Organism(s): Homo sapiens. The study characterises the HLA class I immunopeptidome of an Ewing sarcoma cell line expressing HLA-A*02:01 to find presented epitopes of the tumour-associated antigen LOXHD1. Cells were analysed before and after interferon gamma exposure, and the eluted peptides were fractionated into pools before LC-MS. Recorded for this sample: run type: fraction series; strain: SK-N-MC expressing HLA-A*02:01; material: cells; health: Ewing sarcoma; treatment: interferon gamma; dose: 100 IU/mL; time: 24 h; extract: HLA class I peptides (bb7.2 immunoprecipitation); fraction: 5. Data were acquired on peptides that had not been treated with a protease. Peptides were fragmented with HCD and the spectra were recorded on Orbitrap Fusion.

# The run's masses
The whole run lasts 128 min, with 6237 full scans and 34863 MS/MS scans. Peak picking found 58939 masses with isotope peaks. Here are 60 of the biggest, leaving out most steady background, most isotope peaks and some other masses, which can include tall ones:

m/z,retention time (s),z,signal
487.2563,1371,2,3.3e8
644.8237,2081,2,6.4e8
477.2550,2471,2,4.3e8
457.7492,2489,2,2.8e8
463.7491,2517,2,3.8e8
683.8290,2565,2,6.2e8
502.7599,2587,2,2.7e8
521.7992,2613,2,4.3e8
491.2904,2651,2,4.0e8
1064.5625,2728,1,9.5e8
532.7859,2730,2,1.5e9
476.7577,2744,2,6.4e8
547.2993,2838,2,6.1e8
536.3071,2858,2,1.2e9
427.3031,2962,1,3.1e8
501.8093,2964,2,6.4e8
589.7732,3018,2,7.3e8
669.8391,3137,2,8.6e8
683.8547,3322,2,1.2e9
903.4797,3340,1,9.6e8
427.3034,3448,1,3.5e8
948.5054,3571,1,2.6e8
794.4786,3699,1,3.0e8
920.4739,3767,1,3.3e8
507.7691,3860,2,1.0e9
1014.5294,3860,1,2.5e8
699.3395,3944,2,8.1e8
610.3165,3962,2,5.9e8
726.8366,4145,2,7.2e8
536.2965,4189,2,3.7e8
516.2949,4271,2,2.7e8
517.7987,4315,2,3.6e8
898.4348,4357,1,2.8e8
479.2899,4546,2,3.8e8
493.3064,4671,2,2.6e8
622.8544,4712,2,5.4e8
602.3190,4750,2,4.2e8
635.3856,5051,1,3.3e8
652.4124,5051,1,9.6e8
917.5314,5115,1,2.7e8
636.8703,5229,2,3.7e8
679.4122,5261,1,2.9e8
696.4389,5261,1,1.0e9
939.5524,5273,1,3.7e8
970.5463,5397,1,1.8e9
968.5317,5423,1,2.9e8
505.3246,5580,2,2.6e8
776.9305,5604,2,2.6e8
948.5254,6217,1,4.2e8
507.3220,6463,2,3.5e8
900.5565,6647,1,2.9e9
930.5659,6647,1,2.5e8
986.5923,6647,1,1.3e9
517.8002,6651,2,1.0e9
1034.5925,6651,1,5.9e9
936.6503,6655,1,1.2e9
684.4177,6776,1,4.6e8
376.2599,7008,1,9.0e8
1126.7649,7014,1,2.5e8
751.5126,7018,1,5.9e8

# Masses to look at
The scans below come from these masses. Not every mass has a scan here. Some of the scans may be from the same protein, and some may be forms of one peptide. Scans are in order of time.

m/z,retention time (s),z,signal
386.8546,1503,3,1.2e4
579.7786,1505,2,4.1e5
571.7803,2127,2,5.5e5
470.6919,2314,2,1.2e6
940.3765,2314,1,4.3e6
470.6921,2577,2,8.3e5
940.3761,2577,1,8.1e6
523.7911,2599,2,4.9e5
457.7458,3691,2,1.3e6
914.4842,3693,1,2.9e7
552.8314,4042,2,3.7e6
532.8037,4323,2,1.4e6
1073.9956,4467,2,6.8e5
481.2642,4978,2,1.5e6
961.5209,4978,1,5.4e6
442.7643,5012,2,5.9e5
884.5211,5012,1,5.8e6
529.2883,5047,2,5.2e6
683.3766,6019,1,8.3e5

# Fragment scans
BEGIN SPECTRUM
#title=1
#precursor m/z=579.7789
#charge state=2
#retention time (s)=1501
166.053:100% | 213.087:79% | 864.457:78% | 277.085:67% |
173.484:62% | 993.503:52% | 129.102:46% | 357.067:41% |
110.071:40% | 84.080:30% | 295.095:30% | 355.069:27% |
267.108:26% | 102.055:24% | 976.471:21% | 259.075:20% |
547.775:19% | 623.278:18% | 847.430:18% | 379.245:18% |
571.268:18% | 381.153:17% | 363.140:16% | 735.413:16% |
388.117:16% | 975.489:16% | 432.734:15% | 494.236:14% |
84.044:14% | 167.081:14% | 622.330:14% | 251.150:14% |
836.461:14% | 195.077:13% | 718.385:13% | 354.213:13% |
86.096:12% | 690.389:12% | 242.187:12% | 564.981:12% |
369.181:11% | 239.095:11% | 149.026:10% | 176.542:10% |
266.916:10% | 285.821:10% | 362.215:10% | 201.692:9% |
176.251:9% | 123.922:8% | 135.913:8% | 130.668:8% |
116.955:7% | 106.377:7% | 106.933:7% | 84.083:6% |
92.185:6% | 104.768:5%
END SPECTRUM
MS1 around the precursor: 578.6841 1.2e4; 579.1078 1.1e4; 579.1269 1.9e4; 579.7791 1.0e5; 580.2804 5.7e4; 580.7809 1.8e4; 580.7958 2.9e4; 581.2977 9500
Interpreted peaks:
- y1, 166.053
- y2, 295.095
- b2, 242.187
- b3, 379.245
- b5, 622.330
- b6, 735.413
- b7, 864.457
- b7^2, 432.734
- b8, 993.503
- y2-H2O, 277.085
- b3-NH3, 362.215
- b6-NH3, 718.385
- b7-NH3, 847.430
- b8-H2O, 975.489
- b8-NH3, 976.471
- a7, 836.461
- precursor-CH4SO^2, 547.775
- precursor-NH3^2, 571.268
- int(LH), 251.150
- int(HE), 267.108
- int(HEN-H2O), 363.140
- int(HEN), 381.153
- int(LHEN), 494.236
- imm. E-H2O, 84.044
- imm. K-NH3, 84.080
- imm. L/I, 86.096
- imm. E, 102.055
- imm. H, 110.071
Leading candidate: KLHENLEEM(+15.99) (99%)
Source protein: Centromere-associated protein E (CENPE, Q02224)

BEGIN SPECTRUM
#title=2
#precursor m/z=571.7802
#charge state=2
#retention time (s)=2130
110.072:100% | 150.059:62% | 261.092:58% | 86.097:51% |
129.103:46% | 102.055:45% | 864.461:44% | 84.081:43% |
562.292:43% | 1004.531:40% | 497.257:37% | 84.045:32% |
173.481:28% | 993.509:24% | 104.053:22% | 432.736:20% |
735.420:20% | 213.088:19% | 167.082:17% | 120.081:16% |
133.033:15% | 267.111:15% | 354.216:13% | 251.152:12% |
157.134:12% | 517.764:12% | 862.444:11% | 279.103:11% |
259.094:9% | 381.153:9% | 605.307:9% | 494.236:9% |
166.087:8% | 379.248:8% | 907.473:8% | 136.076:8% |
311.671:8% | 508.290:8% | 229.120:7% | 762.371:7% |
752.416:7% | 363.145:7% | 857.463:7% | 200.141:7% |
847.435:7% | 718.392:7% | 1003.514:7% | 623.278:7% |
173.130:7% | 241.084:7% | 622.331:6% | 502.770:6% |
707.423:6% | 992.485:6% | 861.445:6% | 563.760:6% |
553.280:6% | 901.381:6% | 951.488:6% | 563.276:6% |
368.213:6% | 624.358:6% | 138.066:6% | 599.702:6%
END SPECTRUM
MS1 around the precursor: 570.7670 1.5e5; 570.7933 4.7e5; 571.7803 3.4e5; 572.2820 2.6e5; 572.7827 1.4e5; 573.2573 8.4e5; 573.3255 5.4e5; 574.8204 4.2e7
Relative to scan 1, this peptide measures about 16.00 Da lighter. The peaks in common include that scan's b3, b5, b6, b7, b7^2 and b8. Shifted by that mass: that scan's y1 to 150.059, y2 to 279.103.
Interpreted peaks:
- y1, 150.059
- y2, 279.103
- y7, 901.381
- b3, 379.248
- b4, 508.290
- b5, 622.331
- b5^2, 311.671
- b6, 735.420
- b6^2, 368.213
- b7, 864.461
- b7^2, 432.736
- b8, 993.509
- b8^2, 497.257
- y2-H2O, 261.092
- b5-NH3, 605.307
- b6-NH3, 718.392
- b7-NH3, 847.435
- a6, 707.423
- int(EE-H2O), 241.084
- int(LH), 251.152
- int(EE), 259.094
- int(HE), 267.111
- int(HEN-H2O), 363.145
- int(HEN), 381.153
- int(LHEN), 494.236
- imm. E-H2O, 84.045
- imm. K-NH3, 84.081
- imm. L/I, 86.097
- imm. E, 102.055
- imm. M, 104.053
- imm. H, 110.072
Leading candidate: KLHENLEEM (99%)
Source protein: Centromere-associated protein E (CENPE, Q02224)

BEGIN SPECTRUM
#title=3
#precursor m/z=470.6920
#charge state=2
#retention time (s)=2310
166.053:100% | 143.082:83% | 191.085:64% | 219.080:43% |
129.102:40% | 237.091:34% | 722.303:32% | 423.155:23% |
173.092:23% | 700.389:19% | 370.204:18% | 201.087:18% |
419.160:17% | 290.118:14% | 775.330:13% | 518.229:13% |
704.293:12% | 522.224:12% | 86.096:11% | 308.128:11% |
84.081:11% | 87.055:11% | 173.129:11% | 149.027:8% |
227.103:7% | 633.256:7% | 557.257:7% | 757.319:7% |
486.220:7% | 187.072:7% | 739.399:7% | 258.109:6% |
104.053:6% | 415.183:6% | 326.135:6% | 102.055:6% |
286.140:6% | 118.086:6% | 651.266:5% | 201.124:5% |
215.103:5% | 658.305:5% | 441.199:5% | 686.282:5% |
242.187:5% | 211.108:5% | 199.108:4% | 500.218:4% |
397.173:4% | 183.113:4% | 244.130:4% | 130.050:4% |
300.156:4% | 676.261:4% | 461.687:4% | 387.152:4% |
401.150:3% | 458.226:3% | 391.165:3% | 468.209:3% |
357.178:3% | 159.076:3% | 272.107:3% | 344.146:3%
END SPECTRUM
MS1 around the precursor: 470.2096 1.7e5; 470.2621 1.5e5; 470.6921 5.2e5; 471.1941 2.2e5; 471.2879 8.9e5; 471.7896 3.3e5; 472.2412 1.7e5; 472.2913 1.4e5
Interpreted peaks:
- y1, 166.053
- y2, 237.091
- y3, 308.128
- y4, 423.155
- y5, 522.224
- y6, 651.266
- y7, 722.303
- b2, 219.080
- b3, 290.118
- b4, 419.160
- b5, 518.229
- b6, 633.256
- b7, 704.293
- b8, 775.330
- y2-CH4SO, 173.092
- y3-CH4SO, 244.130
- y5-CH4SO, 458.226
- y7-CH4SO, 658.305
- b3-H2O, 272.107
- b4-H2O, 401.150
- b5-H2O, 500.218
- b7-H2O, 686.282
- b8-H2O, 757.319
- a2, 191.085
- a4, 391.165
- precursor-H2O^2, 461.687
- int(AA), 143.082
- int(DA-CO), 159.076
- int(DA), 187.072
- int(AE), 201.087
- int(VD), 215.103
- int(DAA), 258.109
- int(VDA), 286.140
- int(AEV), 300.156
- int(EVD-H2O), 326.135
- int(EVD), 344.146
- int(VDAA), 357.178
- int(AEVD), 415.183
- imm. E, 102.055
- imm. M, 104.053
Leading candidate: SMAEVDAAM(+15.99) (99%)
Source protein: Heterogeneous nuclear ribonucleoproteins A2/B1 (HNRNPA2B1, P22626)

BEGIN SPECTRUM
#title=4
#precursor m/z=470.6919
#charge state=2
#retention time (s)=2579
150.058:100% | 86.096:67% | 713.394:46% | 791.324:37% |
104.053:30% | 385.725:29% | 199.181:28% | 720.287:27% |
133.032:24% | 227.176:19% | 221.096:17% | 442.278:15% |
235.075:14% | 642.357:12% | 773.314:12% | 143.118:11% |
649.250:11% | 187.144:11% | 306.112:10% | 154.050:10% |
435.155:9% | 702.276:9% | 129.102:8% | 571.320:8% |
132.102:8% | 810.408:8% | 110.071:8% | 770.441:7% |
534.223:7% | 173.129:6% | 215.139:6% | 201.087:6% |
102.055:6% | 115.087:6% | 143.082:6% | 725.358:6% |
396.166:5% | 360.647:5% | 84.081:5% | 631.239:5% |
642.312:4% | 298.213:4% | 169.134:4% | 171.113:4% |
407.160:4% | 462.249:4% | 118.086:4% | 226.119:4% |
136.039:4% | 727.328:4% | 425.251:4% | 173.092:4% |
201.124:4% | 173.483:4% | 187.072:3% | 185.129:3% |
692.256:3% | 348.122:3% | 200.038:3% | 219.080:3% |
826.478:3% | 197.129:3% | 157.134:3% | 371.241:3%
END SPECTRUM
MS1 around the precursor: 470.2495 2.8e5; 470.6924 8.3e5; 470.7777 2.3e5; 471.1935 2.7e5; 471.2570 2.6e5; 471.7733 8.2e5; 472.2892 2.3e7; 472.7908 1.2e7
Interpreted peaks:
- y1, 150.058
- y2, 221.096
- y4, 407.160
- b2, 235.075
- b3, 306.112
- b4, 435.155
- b5, 534.223
- b6, 649.250
- b7, 720.287
- b8, 791.324
- b6-H2O, 631.239
- b7-H2O, 702.276
- b8-CH4SO, 727.328
- b8-H2O, 773.314
- int(M(+15.99)AE), 348.122
- imm. E, 102.055
- imm. M, 104.053
Leading candidate: SM(+15.99)AEVDAAM (99%)
Source protein: Heterogeneous nuclear ribonucleoproteins A2/B1 (HNRNPA2B1, P22626)

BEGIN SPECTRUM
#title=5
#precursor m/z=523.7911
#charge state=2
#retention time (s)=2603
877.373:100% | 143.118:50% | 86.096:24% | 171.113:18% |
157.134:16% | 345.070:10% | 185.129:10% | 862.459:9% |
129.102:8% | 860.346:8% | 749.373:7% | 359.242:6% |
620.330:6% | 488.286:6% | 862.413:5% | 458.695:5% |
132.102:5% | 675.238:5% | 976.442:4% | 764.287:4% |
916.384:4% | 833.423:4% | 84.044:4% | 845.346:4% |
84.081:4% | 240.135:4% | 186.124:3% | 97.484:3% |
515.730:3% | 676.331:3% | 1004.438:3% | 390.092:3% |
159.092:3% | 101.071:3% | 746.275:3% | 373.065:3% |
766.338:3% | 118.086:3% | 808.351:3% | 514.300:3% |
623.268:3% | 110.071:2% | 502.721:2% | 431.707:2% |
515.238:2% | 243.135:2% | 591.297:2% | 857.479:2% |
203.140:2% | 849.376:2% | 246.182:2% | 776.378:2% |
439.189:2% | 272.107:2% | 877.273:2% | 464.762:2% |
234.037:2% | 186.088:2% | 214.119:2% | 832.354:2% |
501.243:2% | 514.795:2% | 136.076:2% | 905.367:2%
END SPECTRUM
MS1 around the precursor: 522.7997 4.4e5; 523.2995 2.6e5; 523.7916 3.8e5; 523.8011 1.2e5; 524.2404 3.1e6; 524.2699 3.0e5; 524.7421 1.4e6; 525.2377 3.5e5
Interpreted peaks:
- y1, 118.086
- y2, 246.182
- y6, 620.330
- y7, 749.373
- y8, 862.459
- b2, 185.129
- a2, 157.134
- precursor-H2O^2, 514.795
- imm. E-H2O, 84.044
- imm. K-NH3, 84.081
- imm. L/I, 86.096
Leading candidate: ALLESGTEKV (99%)
Source protein: Dual specificity protein phosphatase 16 (DUSP16, Q9BY84)

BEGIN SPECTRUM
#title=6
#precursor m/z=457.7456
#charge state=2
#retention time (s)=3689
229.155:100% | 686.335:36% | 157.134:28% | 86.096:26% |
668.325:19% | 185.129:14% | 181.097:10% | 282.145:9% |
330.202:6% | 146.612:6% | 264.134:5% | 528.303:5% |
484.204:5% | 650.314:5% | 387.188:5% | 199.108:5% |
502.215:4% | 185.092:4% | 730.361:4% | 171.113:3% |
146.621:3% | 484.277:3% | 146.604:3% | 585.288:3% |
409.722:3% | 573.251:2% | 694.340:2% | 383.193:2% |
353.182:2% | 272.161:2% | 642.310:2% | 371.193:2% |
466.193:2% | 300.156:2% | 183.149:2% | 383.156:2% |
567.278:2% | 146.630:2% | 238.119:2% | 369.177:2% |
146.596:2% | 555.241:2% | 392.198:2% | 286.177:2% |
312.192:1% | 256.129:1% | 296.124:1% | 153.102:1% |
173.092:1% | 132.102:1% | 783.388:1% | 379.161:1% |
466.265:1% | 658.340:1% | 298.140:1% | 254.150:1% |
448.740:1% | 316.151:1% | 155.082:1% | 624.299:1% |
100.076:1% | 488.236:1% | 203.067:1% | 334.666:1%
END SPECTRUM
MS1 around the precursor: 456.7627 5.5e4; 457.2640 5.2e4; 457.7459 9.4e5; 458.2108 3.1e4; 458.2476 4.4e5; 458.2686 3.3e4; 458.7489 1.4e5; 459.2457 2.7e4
Interpreted peaks:
- y1, 132.102
- y2, 229.155
- y3, 330.202
- y5, 528.303
- y7, 730.361
- b2, 185.129
- b3, 272.161
- b4, 387.188
- b6, 585.288
- b7, 686.335
- b8, 783.388
- y3-H2O, 312.192
- b3-H2O, 254.150
- b4-H2O, 369.177
- b6-H2O, 567.278
- b7-H2O, 668.325
- a2, 157.134
- a7, 658.340
- precursor-H2O^2, 448.740
- int(PT-CO), 171.113
- int(PT-H2O), 181.097
- int(PT), 199.108
- int(SD), 203.067
- int(PTT-H2O), 282.145
- int(LSD-H2O), 298.140
- int(PTT), 300.156
- int(LSD), 316.151
- imm. L/I, 86.096
Leading candidate: ALSDPTTPL (99%)
Source protein: Rho guanine nucleotide exchange factor 40 (ARHGEF40, Q8TER5)

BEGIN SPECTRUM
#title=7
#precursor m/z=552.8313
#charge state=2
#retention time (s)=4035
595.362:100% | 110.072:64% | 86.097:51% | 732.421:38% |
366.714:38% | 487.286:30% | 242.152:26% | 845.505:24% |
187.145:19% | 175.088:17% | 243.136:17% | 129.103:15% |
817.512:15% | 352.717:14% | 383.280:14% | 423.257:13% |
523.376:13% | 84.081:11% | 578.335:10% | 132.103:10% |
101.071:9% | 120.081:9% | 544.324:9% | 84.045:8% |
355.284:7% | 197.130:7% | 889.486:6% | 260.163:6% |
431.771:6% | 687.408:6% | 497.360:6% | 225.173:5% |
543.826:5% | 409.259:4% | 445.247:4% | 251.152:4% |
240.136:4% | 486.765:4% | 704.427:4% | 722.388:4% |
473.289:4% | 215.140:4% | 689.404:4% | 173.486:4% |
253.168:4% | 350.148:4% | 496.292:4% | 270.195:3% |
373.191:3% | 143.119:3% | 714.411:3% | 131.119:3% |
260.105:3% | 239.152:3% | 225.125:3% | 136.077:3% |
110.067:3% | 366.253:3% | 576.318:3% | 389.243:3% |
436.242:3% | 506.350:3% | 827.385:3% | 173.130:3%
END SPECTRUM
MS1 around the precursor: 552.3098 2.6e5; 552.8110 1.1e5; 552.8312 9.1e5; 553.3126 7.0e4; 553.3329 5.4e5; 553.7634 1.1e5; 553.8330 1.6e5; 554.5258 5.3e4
Interpreted peaks:
- y1, 132.103
- y2, 260.163
- y6, 722.388
- y8^2, 496.292
- b2, 270.195
- b3, 383.280
- b5, 595.362
- b6, 732.421
- b6^2, 366.714
- b7, 845.505
- b7^2, 423.257
- b8^2, 487.286
- y2-H2O, 242.152
- y2-NH3, 243.136
- b2-NH3, 253.168
- b3-NH3, 366.253
- b5-NH3, 578.335
- b6-H2O, 714.411
- a3, 355.284
- a6, 704.427
- a7, 817.512
- precursor-H2O^2, 543.826
- precursor-NH3^2, 544.324
- int(HL), 251.152
- int(PDH), 350.148
- imm. Q-NH3, 84.045
- imm. L/I, 86.097
- imm. Q, 101.071
- imm. H, 110.072
Leading candidate: LRIPDHLQL (45%) or RLLPDHLQL (45%)
More than one peptide fits the precursor and some of the fragments.

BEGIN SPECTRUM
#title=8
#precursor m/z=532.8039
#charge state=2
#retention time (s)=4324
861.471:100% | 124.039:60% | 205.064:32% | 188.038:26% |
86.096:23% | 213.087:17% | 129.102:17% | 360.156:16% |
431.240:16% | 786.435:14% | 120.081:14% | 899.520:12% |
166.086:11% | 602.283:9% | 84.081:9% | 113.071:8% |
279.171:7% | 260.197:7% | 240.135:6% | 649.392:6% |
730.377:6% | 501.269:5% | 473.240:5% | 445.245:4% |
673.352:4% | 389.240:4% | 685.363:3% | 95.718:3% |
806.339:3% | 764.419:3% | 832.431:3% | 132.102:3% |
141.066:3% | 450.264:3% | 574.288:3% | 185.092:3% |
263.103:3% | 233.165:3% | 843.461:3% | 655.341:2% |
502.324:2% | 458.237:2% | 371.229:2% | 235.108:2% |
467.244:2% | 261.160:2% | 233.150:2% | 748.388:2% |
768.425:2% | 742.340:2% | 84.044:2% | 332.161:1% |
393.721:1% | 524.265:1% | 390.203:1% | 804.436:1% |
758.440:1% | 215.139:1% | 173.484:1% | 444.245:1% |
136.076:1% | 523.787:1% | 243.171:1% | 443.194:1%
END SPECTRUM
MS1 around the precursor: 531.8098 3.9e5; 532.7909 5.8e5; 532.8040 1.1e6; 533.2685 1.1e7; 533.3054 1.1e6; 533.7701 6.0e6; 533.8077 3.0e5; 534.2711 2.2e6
Interpreted peaks:
- y1, 166.086
- y2, 279.171
- b4, 444.245
- b6, 673.352
- b7, 786.435
- b7^2, 393.721
- b8, 899.520
- b8^2, 450.264
- y2-H2O, 261.160
- b6-H2O, 655.341
- b7-H2O, 768.425
- a7, 758.440
- imm. Q-NH3, 84.044
- imm. K-NH3, 84.081
- imm. L/I, 86.096
- imm. F, 120.081
Leading candidate: KLSDQTILF (98%)
Source protein: NADP-dependent malic enzyme (ME1, P48163)
Probable second peptide in the scan: GM(+15.99)PDFLEKL, charge 2, m/z 533.27; its peaks: y1 132.102, b2 205.064, y2 260.197, y3 389.240, y4 502.324, y5 649.392, y6 764.419, b7 806.339, y7 861.471

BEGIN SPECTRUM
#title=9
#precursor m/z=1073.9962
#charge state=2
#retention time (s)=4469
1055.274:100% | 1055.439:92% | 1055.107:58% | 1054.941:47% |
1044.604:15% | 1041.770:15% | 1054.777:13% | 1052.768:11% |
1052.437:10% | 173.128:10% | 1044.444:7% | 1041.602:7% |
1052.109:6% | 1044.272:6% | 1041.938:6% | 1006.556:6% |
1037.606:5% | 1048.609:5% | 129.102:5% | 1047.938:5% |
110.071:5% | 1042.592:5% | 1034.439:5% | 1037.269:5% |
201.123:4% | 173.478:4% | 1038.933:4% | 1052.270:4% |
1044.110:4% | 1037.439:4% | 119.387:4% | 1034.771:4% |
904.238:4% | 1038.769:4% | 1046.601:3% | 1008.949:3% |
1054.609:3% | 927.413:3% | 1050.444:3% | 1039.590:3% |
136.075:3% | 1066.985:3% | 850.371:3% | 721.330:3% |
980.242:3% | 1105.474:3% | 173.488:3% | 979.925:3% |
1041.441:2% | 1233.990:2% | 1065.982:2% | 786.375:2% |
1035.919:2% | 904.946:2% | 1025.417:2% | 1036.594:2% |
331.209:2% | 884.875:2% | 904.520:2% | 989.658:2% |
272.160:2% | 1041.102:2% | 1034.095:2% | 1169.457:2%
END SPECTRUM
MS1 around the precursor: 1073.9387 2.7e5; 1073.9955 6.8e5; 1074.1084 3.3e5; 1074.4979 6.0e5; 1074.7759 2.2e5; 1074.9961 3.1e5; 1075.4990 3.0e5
Interpreted peaks: -
Leading candidate: none found

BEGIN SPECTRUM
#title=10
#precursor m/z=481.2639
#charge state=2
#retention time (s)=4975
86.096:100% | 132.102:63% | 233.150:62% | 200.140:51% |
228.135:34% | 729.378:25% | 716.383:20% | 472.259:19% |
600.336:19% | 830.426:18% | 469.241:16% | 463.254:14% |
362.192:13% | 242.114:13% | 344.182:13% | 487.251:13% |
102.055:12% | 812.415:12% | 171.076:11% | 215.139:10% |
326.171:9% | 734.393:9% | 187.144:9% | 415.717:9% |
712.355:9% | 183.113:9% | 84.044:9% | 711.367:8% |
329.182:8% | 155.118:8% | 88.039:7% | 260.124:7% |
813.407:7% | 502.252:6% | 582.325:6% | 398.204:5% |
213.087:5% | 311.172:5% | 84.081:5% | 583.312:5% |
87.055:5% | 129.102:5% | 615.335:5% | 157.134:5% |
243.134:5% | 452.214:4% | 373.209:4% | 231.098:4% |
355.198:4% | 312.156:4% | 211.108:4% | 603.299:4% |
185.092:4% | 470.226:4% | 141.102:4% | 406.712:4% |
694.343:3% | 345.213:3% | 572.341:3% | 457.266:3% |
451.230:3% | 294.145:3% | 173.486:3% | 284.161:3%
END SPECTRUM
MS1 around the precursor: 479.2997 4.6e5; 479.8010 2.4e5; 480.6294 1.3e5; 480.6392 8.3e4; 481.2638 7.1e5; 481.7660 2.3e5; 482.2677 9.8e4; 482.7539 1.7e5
Interpreted peaks:
- y1, 132.102
- y2, 233.150
- y3, 362.192
- y7, 734.393
- b2, 228.135
- b3, 329.182
- b5, 487.251
- b6, 600.336
- b7, 729.378
- b8, 830.426
- y2-H2O, 215.139
- y3-H2O, 344.182
- y4-H2O, 457.266
- y6-H2O, 615.335
- y7-H2O, 716.383
- b2-NH3, 211.108
- b3-H2O, 311.172
- b3-NH3, 312.156
- b4-H2O, 398.204
- b5-H2O, 469.241
- b5-NH3, 470.226
- b6-H2O, 582.325
- b6-NH3, 583.312
- b7-H2O, 711.367
- b7-NH3, 712.355
- b8-H2O, 812.415
- b8-NH3, 813.407
- a1, 87.055
- a2, 200.140
- a6, 572.341
- precursor-H2O^2, 472.259
- int(ET-H2O), 213.087
- int(ET), 231.098
- int(TSA-H2O), 242.114
- int(IE), 243.134
- int(TSA), 260.124
- int(LTSA), 373.209
- imm. E-H2O, 84.044
- imm. L/I, 86.096
- imm. E, 102.055
Leading candidate: NLTSAIETL (99%)
Source protein: Translation initiation factor eIF2B subunit alpha (EIF2B1, Q14232)

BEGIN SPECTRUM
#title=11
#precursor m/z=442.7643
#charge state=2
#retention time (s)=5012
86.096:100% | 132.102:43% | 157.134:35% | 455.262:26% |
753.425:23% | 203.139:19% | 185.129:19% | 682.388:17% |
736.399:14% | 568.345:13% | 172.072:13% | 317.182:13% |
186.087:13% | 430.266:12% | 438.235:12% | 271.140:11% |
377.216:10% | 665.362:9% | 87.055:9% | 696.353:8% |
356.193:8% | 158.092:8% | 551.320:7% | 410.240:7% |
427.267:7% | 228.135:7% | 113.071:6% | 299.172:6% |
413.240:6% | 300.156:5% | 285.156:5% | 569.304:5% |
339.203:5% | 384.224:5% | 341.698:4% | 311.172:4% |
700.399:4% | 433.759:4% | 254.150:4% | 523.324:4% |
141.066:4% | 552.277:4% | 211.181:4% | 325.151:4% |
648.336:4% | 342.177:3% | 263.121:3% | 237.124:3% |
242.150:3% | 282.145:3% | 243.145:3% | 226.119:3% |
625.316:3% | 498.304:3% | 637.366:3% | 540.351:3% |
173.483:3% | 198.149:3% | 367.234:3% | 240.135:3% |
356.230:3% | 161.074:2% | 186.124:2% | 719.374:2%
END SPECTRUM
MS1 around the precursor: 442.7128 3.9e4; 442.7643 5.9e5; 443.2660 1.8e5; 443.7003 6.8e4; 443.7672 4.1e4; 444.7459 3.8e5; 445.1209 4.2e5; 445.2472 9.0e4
Interpreted peaks:
- y1, 132.102
- y2, 203.139
- y3, 317.182
- y4, 430.266
- y7, 700.399
- b2, 185.129
- b3, 242.150
- b4, 356.193
- b5, 455.262
- b6, 568.345
- b7, 682.388
- b8, 753.425
- y3-H2O, 299.172
- y3-NH3, 300.156
- y4-NH3, 413.240
- b5-NH3, 438.235
- b6-NH3, 551.320
- b7-NH3, 665.362
- b8-NH3, 736.399
- a2, 157.134
- a5, 427.267
- a6, 540.351
- precursor-H2O^2, 433.759
- int(NA-CO), 158.092
- int(GN), 172.072
- int(NA), 186.087
- int(IN), 228.135
- int(GNV), 271.140
- int(LGN), 285.156
- int(LGNV), 384.224
- imm. L/I, 86.096
- imm. N, 87.055
Leading candidate: ALGNVINAL (99%)
Source protein: Kinesin-like protein KIF18A (KIF18A, Q8NI77)

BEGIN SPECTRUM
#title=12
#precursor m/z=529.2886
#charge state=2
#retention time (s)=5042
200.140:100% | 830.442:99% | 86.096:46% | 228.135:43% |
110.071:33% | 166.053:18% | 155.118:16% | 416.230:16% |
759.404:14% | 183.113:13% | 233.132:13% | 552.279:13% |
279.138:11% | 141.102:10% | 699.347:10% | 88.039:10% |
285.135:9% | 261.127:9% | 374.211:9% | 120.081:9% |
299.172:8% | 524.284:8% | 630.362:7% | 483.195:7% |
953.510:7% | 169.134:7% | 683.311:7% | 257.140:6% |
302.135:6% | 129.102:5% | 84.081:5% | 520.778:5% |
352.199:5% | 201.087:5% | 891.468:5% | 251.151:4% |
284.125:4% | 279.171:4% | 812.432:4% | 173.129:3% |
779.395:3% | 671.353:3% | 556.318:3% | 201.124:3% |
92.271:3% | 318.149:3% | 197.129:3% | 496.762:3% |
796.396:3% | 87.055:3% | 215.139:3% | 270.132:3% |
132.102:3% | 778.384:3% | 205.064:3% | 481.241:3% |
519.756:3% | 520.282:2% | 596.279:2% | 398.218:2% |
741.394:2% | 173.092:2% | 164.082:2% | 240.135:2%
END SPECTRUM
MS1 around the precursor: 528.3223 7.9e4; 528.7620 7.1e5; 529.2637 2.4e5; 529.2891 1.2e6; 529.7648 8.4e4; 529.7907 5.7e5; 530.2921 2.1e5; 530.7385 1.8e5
Interpreted peaks:
- y1, 132.102
- y2, 279.171
- y3, 416.230
- y5, 630.362
- y6, 759.404
- y7, 830.442
- b2, 228.135
- b3, 299.172
- y3-H2O, 398.218
- y6-H2O, 741.394
- y7-H2O, 812.432
- a1, 87.055
- a2, 200.140
- precursor-H2O^2, 520.282
- precursor-NH3^2, 520.778
- int(AE-CO), 173.092
- int(TL-H2O), 197.129
- int(AE), 201.087
- int(TL), 215.139
- int(LH), 251.151
- int(HF-CO), 257.140
- int(AET-H2O), 284.125
- int(HF), 285.135
- int(AET), 302.135
- int(TLH), 352.199
- int(ETLH), 481.241
- imm. L/I, 86.096
- imm. H, 110.071
- imm. F, 120.081
Leading candidate: NIAETLHFL (99%)
Source protein: E3 ubiquitin-protein ligase TRIP12 (TRIP12, Q14669)

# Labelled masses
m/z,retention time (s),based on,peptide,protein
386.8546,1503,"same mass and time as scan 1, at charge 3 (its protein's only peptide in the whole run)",KLHENLEEM(+15.99),CENPE (rests on one peptide)
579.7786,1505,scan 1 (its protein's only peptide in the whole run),KLHENLEEM(+15.99),CENPE (rests on one peptide)
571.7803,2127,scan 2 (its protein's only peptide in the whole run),KLHENLEEM,CENPE (rests on one peptide)
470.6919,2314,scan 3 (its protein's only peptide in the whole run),SMAEVDAAM(+15.99),HNRNPA2B1 (rests on one peptide)
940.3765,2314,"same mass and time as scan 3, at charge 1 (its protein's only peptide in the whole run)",SMAEVDAAM(+15.99),HNRNPA2B1 (rests on one peptide)
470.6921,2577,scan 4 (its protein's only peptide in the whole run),SM(+15.99)AEVDAAM,HNRNPA2B1 (rests on one peptide)
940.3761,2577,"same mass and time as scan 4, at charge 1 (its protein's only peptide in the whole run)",SM(+15.99)AEVDAAM,HNRNPA2B1 (rests on one peptide)
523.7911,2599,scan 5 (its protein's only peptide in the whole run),ALLESGTEKV,DUSP16 (rests on one peptide)
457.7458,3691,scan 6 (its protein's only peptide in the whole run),ALSDPTTPL,ARHGEF40 (rests on one peptide)
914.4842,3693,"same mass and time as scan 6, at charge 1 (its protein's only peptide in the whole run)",ALSDPTTPL,ARHGEF40 (rests on one peptide)
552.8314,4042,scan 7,LRIPDHLQL (only a guess),-
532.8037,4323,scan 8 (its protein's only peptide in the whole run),KLSDQTILF,ME1 (rests on one peptide)
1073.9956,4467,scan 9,no label,-
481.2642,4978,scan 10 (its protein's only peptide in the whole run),NLTSAIETL,EIF2B1 (rests on one peptide)
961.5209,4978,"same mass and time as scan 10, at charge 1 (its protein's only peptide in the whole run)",NLTSAIETL,EIF2B1 (rests on one peptide)
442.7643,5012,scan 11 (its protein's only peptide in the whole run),ALGNVINAL,KIF18A (rests on one peptide)
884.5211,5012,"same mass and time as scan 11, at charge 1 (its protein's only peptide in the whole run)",ALGNVINAL,KIF18A (rests on one peptide)
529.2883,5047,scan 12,NIAETLHFL,TRIP12
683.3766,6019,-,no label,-